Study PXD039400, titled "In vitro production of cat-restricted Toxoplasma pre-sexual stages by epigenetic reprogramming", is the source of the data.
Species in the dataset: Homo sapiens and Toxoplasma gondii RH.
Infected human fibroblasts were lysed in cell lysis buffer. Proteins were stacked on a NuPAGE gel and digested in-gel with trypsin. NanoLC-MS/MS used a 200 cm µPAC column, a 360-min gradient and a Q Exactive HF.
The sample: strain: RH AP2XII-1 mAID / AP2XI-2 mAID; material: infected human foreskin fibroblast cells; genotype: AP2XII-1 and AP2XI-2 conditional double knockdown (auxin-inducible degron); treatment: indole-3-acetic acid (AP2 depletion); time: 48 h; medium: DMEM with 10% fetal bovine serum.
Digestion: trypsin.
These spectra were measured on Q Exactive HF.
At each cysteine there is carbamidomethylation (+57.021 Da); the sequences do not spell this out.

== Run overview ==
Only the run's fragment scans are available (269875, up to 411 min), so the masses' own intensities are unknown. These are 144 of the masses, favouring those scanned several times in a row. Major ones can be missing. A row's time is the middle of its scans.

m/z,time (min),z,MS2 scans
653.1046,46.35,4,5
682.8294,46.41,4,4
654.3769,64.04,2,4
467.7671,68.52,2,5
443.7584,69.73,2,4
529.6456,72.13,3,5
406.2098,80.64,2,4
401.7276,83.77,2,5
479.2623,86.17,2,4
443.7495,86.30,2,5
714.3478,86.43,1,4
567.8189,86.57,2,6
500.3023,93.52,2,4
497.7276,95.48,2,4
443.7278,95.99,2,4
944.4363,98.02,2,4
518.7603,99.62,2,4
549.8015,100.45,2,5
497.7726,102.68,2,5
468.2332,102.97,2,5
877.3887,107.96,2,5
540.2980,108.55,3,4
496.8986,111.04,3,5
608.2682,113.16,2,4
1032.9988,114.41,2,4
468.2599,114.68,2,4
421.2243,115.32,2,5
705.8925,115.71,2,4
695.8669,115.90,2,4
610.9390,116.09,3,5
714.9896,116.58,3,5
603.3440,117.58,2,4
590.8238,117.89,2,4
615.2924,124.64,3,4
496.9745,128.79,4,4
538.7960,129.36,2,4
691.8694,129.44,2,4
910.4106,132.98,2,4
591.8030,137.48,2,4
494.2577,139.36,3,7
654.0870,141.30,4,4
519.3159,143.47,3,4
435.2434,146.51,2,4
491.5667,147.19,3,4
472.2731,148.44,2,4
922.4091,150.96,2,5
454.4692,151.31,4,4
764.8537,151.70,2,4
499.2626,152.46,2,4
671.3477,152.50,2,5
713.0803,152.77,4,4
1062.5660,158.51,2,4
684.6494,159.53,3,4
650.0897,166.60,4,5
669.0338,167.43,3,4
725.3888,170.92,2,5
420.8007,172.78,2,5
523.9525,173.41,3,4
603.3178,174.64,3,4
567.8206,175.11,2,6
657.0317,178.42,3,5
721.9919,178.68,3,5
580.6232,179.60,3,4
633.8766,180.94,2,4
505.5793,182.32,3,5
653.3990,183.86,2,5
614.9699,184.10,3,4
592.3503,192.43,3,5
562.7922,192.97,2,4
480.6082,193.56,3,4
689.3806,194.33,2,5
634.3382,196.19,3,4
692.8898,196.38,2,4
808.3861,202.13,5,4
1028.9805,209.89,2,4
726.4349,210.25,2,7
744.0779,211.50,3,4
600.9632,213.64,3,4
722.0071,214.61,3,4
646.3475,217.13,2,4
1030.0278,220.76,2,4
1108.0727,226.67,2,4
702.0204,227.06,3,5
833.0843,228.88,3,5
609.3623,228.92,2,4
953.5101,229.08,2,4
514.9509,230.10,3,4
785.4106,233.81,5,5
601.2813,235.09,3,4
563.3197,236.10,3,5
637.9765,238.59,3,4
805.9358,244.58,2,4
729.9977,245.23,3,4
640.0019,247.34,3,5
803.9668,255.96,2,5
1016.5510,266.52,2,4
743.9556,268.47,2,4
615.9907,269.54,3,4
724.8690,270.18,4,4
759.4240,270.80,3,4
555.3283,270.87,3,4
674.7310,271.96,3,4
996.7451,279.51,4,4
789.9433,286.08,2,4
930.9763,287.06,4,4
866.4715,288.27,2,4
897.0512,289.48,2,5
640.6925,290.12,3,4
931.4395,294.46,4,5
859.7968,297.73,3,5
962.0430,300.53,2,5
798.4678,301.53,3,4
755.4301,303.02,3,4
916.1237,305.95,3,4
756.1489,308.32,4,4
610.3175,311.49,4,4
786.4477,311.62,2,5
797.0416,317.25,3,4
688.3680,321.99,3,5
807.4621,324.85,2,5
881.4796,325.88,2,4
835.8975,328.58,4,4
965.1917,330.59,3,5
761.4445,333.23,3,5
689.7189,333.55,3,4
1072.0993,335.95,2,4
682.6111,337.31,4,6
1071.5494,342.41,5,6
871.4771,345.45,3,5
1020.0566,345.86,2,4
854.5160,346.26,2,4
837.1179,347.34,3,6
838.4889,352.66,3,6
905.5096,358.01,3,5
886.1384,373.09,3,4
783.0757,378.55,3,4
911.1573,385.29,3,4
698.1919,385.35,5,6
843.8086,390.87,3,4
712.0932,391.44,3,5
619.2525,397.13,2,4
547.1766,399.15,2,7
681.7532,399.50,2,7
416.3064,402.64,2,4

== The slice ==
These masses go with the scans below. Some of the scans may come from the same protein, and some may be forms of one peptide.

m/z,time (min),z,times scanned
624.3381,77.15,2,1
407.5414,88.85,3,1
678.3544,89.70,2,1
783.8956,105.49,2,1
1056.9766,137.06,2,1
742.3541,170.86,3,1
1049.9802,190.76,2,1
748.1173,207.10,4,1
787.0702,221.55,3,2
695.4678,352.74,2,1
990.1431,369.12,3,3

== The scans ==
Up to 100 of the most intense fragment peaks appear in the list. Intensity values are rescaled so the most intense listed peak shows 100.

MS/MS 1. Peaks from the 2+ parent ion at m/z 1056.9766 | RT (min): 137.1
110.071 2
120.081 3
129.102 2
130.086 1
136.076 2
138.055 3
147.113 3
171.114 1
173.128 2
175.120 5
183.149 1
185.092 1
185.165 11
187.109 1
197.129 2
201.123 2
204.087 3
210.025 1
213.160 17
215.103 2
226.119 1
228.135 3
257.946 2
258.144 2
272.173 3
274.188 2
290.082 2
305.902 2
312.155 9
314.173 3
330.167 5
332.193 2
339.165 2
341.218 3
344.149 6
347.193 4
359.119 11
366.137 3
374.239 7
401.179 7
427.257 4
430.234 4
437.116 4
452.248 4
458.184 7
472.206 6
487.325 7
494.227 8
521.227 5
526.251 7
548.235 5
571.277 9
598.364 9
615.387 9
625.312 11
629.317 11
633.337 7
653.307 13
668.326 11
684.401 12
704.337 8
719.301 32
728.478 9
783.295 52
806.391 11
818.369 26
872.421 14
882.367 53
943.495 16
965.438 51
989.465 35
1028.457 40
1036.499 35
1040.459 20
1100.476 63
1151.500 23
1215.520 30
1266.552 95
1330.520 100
Fragment annotation: 147.11 [y1 +K], 347.19 [y3 +AE], 494.23 [y4 +M[+15.9949]], 783.30 [y6 +CE], 882.37 [y7 +V], 1100.48 [y9 +AF], 1215.52 [y10 +D], 1330.52 [y11 +D], 213.16 [b2 +IV], 427.26 [b4 +VD], 129.10 [y1-H2O], 130.09 [y1-NH3], 258.14 [y2-H2O], 330.17 [y3-NH3], 719.30 [y6-CH4SO], 818.37 [y7-CH4SO], 965.44 [y8-CH4SO], 1151.50 [y10-CH4SO], 653.31 [b6-NH3], 185.17 [a2], 314.17 [internal-VVD], 359.12 [internal-DEN], 437.12 [internal-CEM[+15.9949]], 472.21 [internal-DENI], 120.08 [immonium F]
Peptide matches:
#1 IVVDENIDDAFVCEM[+15.9949]AEK [99%]
Source protein: ATPase, AAA family domain-containing protein (BN1205_062690, B6KM09, Toxoplasma gondii)

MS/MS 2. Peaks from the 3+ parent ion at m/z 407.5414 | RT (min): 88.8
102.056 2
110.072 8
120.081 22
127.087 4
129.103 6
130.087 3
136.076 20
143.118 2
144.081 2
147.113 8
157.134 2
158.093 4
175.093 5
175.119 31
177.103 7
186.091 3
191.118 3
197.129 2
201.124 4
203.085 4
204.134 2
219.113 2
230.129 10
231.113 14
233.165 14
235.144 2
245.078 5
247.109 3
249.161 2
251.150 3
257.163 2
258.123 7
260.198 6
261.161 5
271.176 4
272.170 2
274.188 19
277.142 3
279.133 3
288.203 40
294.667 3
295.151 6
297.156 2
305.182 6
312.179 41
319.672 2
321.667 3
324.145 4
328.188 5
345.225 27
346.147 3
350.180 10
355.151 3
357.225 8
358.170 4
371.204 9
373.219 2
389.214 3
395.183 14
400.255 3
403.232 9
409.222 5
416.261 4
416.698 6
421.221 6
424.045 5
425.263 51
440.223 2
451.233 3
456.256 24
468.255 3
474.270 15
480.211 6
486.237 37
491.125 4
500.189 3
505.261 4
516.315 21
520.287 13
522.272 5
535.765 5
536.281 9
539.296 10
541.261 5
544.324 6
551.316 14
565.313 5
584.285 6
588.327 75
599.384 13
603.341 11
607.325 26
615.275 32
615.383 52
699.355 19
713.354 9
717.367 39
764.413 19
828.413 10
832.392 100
Fragment annotation: 175.12 [y1 +R], 312.18 [y2 +H], 425.26 [y3 +I], 588.33 [y4 +Y], 294.67 [y4 2+], 717.37 [y5 +E], 832.39 [y6 +D], 416.70 [y6 2+], 389.21 [b3 +QFL], 158.09 [y1-NH3], 295.15 [y2-NH3], 699.36 [y5-H2O], 350.18 [y5-H2O 2+], 258.12 [b2-H2O], 371.20 [b3-H2O], 486.24 [b4-H2O], 615.28 [b5-H2O], 233.17 [internal-FL-CO], 245.08 [internal-DE], 251.15 [internal-IH], 261.16 [internal-FL], 102.06 [immonium E], 110.07 [immonium H], 120.08 [immonium F], 136.08 [immonium Y]
Peptide matches:
#1 QFLDEYIHR [99%]
Source protein: ATPase, AAA family domain-containing protein (BN1205_062690, B6KM09, Toxoplasma gondii)

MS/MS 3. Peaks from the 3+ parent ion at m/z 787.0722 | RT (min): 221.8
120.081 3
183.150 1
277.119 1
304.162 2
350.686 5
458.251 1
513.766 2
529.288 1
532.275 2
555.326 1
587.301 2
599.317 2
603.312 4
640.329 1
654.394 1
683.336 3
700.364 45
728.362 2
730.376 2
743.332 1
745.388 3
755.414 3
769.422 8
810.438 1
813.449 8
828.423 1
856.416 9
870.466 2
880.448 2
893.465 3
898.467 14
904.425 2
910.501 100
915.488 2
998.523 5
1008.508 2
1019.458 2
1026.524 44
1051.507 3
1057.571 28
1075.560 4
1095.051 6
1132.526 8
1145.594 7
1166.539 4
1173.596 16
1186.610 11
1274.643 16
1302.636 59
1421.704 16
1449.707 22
Fragment annotation: 304.16 [y2 +ER], 532.28 [y4 +VE], 603.31 [y5 +A], 700.36 [y6 +P], 350.69 [y6 2+], 813.45 [y7 +L], 910.50 [y8 +P], 1057.57 [y9 +F], 529.29 [y9 2+], 1186.61 [y10 +E], 1095.05 [y18 2+], 555.33 [b5], 654.39 [b6 +V], 769.42 [b7 +D], 898.47 [b8 +E], 1026.52 [b9 +Q], 513.77 [b9 2+], 1173.60 [b10 +F], 587.30 [b10 2+], 1302.64 [b11 +E], 1449.71 [b12 +F], 683.34 [y6-NH3], 880.45 [b8-H2O], 1008.51 [b9-H2O], 870.47 [a8], 998.52 [a9], 1145.59 [a10], 1274.64 [a11], 1421.70 [a12], 277.12 [internal-FE], 120.08 [immonium F]
Peptide matches:
#1 AVLDRVDEQFEFPLPAVEER [99%]
Source protein: ATPase, AAA family domain-containing protein (BN1205_062690, B6KM09, Toxoplasma gondii)

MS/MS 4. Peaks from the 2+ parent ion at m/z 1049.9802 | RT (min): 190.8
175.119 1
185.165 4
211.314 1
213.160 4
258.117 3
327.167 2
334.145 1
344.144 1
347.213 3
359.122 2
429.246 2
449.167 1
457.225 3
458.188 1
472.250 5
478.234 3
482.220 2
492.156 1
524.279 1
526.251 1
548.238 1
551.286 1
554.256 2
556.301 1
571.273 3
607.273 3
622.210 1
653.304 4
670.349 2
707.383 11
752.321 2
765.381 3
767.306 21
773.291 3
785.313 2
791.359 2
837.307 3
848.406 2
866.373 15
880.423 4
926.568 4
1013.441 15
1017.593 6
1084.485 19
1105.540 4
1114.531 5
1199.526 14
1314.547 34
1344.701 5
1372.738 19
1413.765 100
Fragment annotation: 478.23 [y4], 607.27 [y5 +E], 767.31 [y6 +C], 866.37 [y7 +V], 1013.44 [y8 +F], 1084.49 [y9 +A], 1199.53 [y10 +D], 1314.55 [y11 +D], 213.16 [b2 +IV], 556.30 [b5 +VDE], 670.35 [b6 +N], 653.30 [b6-NH3], 185.17 [a2], 344.14 [internal-VDE], 359.12 [internal-DEN], 449.17 [internal-DDAF], 458.19 [internal-VDEN], 492.16 [internal-CEMA]
Peptide matches:
#1 IVVDENIDDAFVCEMAEK via the M+2 peak [90%]
#2 IVVDEN[+0.9840]IDDAFVCEMAEK via the M+1 peak [5%]
Source protein: ATPase, AAA family domain-containing protein (BN1205_062690, B6KM09, Toxoplasma gondii)

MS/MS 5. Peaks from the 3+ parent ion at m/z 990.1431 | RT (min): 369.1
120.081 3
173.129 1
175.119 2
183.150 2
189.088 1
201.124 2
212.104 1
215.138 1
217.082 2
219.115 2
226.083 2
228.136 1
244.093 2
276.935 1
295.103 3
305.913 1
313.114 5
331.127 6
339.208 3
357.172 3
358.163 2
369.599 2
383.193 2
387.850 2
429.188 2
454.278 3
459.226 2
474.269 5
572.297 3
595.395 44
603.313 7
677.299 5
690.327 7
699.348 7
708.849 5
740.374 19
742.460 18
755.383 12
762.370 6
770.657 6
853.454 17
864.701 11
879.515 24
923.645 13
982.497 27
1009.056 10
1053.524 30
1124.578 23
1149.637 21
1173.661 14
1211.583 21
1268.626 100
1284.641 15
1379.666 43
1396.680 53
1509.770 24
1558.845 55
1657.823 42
Fragment annotation: 175.12 [y1 +R], 474.27 [y4 +AVE], 603.31 [y5 +E], 740.37 [y6 +H], 853.45 [y7 +L], 982.50 [y8 +E], 1053.52 [y9 +A], 1124.58 [y10 +A], 1211.58 [y11 +S], 1268.63 [y12 +G], 1396.68 [y13 +Q], 1509.77 [y14 +L], 755.38 [y14 2+], 244.09 [b2 +EN], 331.13 [b3 +S], 1379.67 [y13-NH3], 690.33 [y13-NH3 2+], 226.08 [b2-H2O], 313.11 [b3-H2O], 173.13 [internal-SL-CO], 189.09 [internal-ES-CO], 201.12 [internal-SL], 217.08 [internal-ES], 219.12 [internal-AF], 120.08 [immonium F]
Peptide matches:
#1 ENSFSAFAESLEFLQGSAAELHEAVER [99%]
Source protein: SNF2 family N-terminal domain-containing protein (BN1205_080190, B9QPR3, Toxoplasma gondii)

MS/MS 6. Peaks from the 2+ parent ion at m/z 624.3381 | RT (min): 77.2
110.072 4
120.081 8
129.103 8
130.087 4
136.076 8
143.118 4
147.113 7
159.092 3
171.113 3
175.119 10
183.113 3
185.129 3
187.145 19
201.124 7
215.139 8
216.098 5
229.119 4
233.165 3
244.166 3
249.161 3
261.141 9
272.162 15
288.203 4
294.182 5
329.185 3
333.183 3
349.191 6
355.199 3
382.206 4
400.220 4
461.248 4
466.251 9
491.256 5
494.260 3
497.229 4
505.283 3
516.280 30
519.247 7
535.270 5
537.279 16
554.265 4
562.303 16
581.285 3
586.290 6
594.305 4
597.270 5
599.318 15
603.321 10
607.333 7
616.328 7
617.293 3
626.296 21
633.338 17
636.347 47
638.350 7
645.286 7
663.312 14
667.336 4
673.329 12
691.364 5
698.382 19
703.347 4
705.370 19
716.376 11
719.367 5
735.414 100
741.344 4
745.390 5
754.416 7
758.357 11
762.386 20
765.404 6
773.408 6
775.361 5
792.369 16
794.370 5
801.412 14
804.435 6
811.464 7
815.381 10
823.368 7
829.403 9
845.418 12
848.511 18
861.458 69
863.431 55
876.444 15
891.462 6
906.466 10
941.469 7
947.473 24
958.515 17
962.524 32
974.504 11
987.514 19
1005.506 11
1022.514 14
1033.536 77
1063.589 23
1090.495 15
Fragment annotation: 147.11 [y1 +K], 333.18 [y3 +DA], 491.26 [y5 +AS], 691.36 [y7 +SL], 804.44 [y8 +L], 891.46 [y9 +S], 1005.51 [y10 +N], 129.10 [y1-H2O], 130.09 [y1-NH3], 201.12 [y2-NH3], 987.51 [y10-H2O], 494.26 [y10-H2O 2+]
Peptide matches:
#1 KNNSLSLASDAK [70%]
#2 something unlisted [30%]
Source protein: Uncharacterized protein (BN1205_019640, A0A0F7V348, Toxoplasma gondii), if the peptide is right
Likely co-fragmented peptide: SAGGIGVAVSCIR, 2+, precursor 623.84. Ions: 175.12 [y1], 216.10 [b3], 288.20 [y2], 535.27 [y4], 705.37 [y6], 861.46 [y8]

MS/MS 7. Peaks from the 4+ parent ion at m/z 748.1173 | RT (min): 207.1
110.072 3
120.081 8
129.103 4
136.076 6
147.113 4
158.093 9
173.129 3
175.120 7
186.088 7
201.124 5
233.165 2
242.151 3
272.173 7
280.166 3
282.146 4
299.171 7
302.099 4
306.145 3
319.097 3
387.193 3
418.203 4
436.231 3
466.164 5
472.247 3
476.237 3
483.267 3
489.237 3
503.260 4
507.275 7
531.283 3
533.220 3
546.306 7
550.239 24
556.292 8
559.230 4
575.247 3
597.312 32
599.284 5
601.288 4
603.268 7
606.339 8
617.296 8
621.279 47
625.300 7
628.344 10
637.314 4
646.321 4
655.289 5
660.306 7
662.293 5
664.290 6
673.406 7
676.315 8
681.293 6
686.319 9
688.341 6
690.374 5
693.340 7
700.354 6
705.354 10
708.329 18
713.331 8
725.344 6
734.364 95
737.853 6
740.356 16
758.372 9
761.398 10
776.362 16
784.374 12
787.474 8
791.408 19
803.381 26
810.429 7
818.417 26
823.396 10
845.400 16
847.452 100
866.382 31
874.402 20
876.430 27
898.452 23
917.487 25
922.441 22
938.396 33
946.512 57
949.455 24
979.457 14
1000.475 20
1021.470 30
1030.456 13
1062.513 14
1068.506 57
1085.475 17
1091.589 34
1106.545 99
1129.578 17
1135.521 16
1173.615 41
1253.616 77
Fragment annotation: 175.12 [y1 +R], 550.24 [y4 +TNC], 621.28 [y5 +A], 734.36 [y6 +L], 847.45 [y7 +I], 946.51 [y8 +V], 1106.55 [y9 +C], 1253.62 [y10 +F], 949.46 [y16 2+], 1068.51 [y18 2+ +HT], 758.37 [y19 3+ +H], 186.09 [b2 +NA], 299.17 [b3 +L], 533.22 [y4-NH3], 603.27 [y5-H2O], 740.36 [y12-NH3 2+], 282.15 [b3-NH3], 617.30 [b12-NH3 2+], 158.09 [a2], 173.13 [internal-LS-CO], 201.12 [internal-LS], 306.15 [internal-SAF], 110.07 [immonium H], 120.08 [immonium F]
Peptide matches:
#1 NALSAFLHHTGTENDKFCVILATNCR [99%]
Source protein: ATPase, AAA family domain-containing protein (BN1205_062690, B6KM09, Toxoplasma gondii)

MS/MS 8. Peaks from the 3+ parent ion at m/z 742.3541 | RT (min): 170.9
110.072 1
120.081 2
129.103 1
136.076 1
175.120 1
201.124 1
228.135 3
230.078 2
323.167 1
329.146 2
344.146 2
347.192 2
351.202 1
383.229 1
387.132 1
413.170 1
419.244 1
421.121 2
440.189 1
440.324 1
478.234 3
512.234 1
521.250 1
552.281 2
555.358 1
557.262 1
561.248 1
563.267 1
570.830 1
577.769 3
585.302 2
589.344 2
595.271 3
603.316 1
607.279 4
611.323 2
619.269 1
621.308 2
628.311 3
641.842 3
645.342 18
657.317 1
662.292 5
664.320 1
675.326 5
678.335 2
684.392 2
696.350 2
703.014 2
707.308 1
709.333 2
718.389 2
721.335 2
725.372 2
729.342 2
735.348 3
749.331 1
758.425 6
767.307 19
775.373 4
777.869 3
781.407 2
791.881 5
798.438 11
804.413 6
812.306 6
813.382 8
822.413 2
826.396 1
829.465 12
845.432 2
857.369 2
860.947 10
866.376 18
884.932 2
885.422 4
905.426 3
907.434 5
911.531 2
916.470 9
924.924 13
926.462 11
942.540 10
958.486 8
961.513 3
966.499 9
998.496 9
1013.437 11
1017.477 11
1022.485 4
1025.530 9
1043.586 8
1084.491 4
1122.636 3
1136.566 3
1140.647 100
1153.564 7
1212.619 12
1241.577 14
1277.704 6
Fragment annotation: 347.19 [y3 +AEK], 478.23 [y4 +M], 607.28 [y5 +E], 767.31 [y6 +C], 866.38 [y7 +V], 1013.44 [y8 +F], 1084.49 [y9 +A], 440.32 [b4], 555.36 [b5 +D], 684.39 [b6 +E], 798.44 [b7 +N], 911.53 [b8 +I], 1212.62 [b11 +DDA], 129.10 [y1-H2O], 781.41 [b7-NH3], 120.08 [immonium F]
Peptide matches:
#1 KIVVDENIDDAFVCEMAEK [99%]
Source protein: ATPase, AAA family domain-containing protein (BN1205_062690, B6KM09, Toxoplasma gondii)
Likely co-fragmented peptide: VQM[+15.9949]QLNDTHPTIAIPELMR, 3+, precursor 741.72. Ions: 175.12 [y1], 228.14 [b2], 419.24 [y3], 645.34 [y5], 758.43 [y6], 829.47 [y7], 942.54 [y8], 1140.65 [y10], 1277.70 [y11]

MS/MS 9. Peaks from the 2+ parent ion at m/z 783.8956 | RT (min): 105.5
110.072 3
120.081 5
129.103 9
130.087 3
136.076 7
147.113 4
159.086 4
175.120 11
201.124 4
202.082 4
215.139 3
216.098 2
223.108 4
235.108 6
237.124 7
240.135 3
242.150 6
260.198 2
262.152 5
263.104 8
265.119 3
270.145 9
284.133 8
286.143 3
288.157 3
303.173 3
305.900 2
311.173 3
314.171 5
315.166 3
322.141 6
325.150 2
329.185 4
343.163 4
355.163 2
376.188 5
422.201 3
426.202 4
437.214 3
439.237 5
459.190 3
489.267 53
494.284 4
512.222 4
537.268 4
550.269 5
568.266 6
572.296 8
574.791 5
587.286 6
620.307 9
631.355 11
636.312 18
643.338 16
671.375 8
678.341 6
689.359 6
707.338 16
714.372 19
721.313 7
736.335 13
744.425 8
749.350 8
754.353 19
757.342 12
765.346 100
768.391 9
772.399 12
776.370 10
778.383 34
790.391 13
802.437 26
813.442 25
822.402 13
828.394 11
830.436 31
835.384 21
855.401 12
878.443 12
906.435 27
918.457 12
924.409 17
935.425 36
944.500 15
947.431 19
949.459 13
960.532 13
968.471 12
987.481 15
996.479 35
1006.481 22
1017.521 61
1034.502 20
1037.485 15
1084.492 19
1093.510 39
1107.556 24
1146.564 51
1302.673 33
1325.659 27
Fragment annotation: 175.12 [y1 +R], 689.36 [y6], 790.39 [y7 +T], 1017.52 [y10 +GGL], 1146.56 [y11 +E], 1302.67 [y13 +GV], 265.12 [b2 +TY], 322.14 [b3 +G], 1006.48 [b10], 772.40 [y7-H2O], 237.12 [a2], 136.08 [immonium Y]
Peptide matches:
#1 TYGVEGGLTQLASDR [95%]
Source protein: SNF2 family N-terminal domain-containing protein (BN1205_080190, B9QPR3, Toxoplasma gondii)
Likely co-fragmented peptide: SSLVNALTHSCSAAAVAAM[+15.9949]PGSTK, 3+, precursor 783.05. Ions: 147.11 [y1], 288.16 [b3], 489.27 [y5], 707.34 [y7], 778.38 [y8]

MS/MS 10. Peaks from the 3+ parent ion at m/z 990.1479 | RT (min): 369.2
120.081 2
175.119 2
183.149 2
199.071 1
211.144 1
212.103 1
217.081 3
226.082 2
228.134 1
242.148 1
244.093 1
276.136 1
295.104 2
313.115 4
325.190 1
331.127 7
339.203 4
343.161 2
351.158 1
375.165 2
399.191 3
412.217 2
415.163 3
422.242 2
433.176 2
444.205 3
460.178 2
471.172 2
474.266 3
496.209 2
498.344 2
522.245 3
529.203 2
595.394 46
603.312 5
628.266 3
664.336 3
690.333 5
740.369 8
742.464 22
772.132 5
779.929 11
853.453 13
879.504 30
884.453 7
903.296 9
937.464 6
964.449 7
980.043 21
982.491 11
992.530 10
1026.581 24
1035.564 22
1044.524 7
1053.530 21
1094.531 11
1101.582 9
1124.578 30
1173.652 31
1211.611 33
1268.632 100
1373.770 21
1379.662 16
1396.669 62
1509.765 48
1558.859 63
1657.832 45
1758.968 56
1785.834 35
The same precursor as scan 5 and at about the same time. Shared peaks include that scan's y6, y7, y8, y9, y10, y12, y13 and y14.
Fragment annotation: 175.12 [y1 +R], 474.27 [y4 +AVE], 603.31 [y5 +E], 740.37 [y6 +H], 853.45 [y7 +L], 982.49 [y8 +E], 1053.53 [y9 +A], 1124.58 [y10 +A], 1211.61 [y11 +S], 1268.63 [y12 +G], 1396.67 [y13 +Q], 1509.77 [y14 +L], 244.09 [b2 +EN], 331.13 [b3 +S], 1379.66 [y13-NH3], 690.33 [y13-NH3 2+], 884.45 [y16-H2O 2+], 226.08 [b2-H2O], 313.12 [b3-H2O], 460.18 [b4-H2O], 199.07 [internal-ES-H2O], 217.08 [internal-ES], 242.15 [internal-LQ], 120.08 [immonium F]
Peptide matches:
#1 ENSFSAFAESLEFLQGSAAELHEAVER [90%]
Source protein: SNF2 family N-terminal domain-containing protein (BN1205_080190, B9QPR3, Toxoplasma gondii)

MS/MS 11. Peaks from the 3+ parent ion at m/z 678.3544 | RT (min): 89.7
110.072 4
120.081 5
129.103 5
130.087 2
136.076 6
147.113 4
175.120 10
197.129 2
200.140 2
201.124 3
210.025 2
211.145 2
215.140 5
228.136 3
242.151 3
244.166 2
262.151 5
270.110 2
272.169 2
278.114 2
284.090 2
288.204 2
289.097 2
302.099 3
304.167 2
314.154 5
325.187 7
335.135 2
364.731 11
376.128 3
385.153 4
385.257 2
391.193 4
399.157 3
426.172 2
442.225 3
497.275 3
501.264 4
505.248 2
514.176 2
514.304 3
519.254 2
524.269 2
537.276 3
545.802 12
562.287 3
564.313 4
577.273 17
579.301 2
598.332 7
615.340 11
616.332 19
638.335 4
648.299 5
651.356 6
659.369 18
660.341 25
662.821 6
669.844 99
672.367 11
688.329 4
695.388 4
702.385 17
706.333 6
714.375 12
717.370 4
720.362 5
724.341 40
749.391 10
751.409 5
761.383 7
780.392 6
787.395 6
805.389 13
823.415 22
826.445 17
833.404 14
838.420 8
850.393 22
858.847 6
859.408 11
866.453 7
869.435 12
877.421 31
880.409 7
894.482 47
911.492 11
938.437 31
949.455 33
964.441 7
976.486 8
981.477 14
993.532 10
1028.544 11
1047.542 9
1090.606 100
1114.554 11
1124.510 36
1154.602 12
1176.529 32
Fragment annotation: 175.12 [y1 +R], 288.20 [y2 +I], 385.26 [y3 +P], 514.30 [y4 +E], 651.36 [y5 +H], 894.48 [y8 +GSV], 993.53 [y9 +V], 497.28 [y9 2+], 1090.61 [y10 +P], 545.80 [y10 2+], 659.37 [y12 2+ +LN], 751.41 [y14 2+ +SP], 385.15 [b3-H2O], 215.14 [a2], 325.19 [internal-PLN], 376.13 [internal-CQS], 110.07 [immonium H]
Peptide matches:
#1 EICQSPLNPVGSVHEPIR via the M+1 peak [98%]
Source protein: SNF2 family N-terminal domain-containing protein (BN1205_080190, B9QPR3, Toxoplasma gondii)

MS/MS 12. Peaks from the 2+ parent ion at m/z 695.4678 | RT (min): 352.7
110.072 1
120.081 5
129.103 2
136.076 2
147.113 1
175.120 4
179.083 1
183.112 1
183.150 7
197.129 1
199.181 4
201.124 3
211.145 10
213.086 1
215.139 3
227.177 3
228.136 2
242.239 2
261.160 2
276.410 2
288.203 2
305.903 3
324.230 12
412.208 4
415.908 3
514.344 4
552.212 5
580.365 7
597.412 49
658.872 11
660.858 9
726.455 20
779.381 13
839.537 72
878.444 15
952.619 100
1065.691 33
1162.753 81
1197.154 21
Fragment annotation: 175.12 [y1 +R], 288.20 [y2 +L], 597.41 [y5 +PLV], 726.46 [y6 +E], 839.54 [y7 +L], 952.62 [y8 +L], 1065.69 [y9 +L], 1162.75 [y10 +P], 227.18 [b2 +LL], 324.23 [b3 +P], 199.18 [a2], 183.15 [internal-LP-CO], 211.15 [internal-LP]
Peptide matches:
#1 LLPLLLEPLVLR via the M+1 peak [99%]
Source protein: Uncharacterized protein (BN1205_019640, A0A0F7V348, Toxoplasma gondii)

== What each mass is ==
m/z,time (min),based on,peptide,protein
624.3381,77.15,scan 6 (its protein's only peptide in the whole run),KNNSLSLASDAK (uncertain),"Uncharacterized protein (A0A0F7V348), if the peptide is right (rests on one peptide)"
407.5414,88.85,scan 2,QFLDEYIHR,"ATPase, AAA family domain-containing protein (B6KM09)"
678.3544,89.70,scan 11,EICQSPLNPVGSVHEPIR via the M+1 peak,SNF2 family N-terminal domain-containing protein (B9QPR3)
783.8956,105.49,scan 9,TYGVEGGLTQLASDR,SNF2 family N-terminal domain-containing protein (B9QPR3)
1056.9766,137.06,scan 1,IVVDENIDDAFVCEM[+15.9949]AEK,"ATPase, AAA family domain-containing protein (B6KM09)"
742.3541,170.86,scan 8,KIVVDENIDDAFVCEMAEK,"ATPase, AAA family domain-containing protein (B6KM09)"
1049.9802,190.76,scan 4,IVVDENIDDAFVCEMAEK via the M+2 peak,"ATPase, AAA family domain-containing protein (B6KM09)"
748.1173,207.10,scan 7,NALSAFLHHTGTENDKFCVILATNCR,"ATPase, AAA family domain-containing protein (B6KM09)"
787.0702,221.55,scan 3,AVLDRVDEQFEFPLPAVEER,"ATPase, AAA family domain-containing protein (B6KM09)"
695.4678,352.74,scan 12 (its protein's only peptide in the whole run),LLPLLLEPLVLR via the M+1 peak,Uncharacterized protein (A0A0F7V348) (rests on one peptide)
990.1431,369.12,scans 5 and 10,ENSFSAFAESLEFLQGSAAELHEAVER,SNF2 family N-terminal domain-containing protein (B9QPR3)

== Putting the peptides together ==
- Scans 1, 2, 3, 4, 7 and 8: 5 peptides of ATPase, AAA family domain-containing protein (BN1205_062690, B6KM09, Toxoplasma gondii). These scans cover residues 428-453, 459-478, 484-492 and 499-517 of its 588 residues.
- Scans 5, 9, 10 and 11: 3 peptides of SNF2 family N-terminal domain-containing protein (BN1205_080190, B9QPR3, Toxoplasma gondii). These scans cover residues 731-745, 2431-2448 and 2508-2534 of its 2924 residues.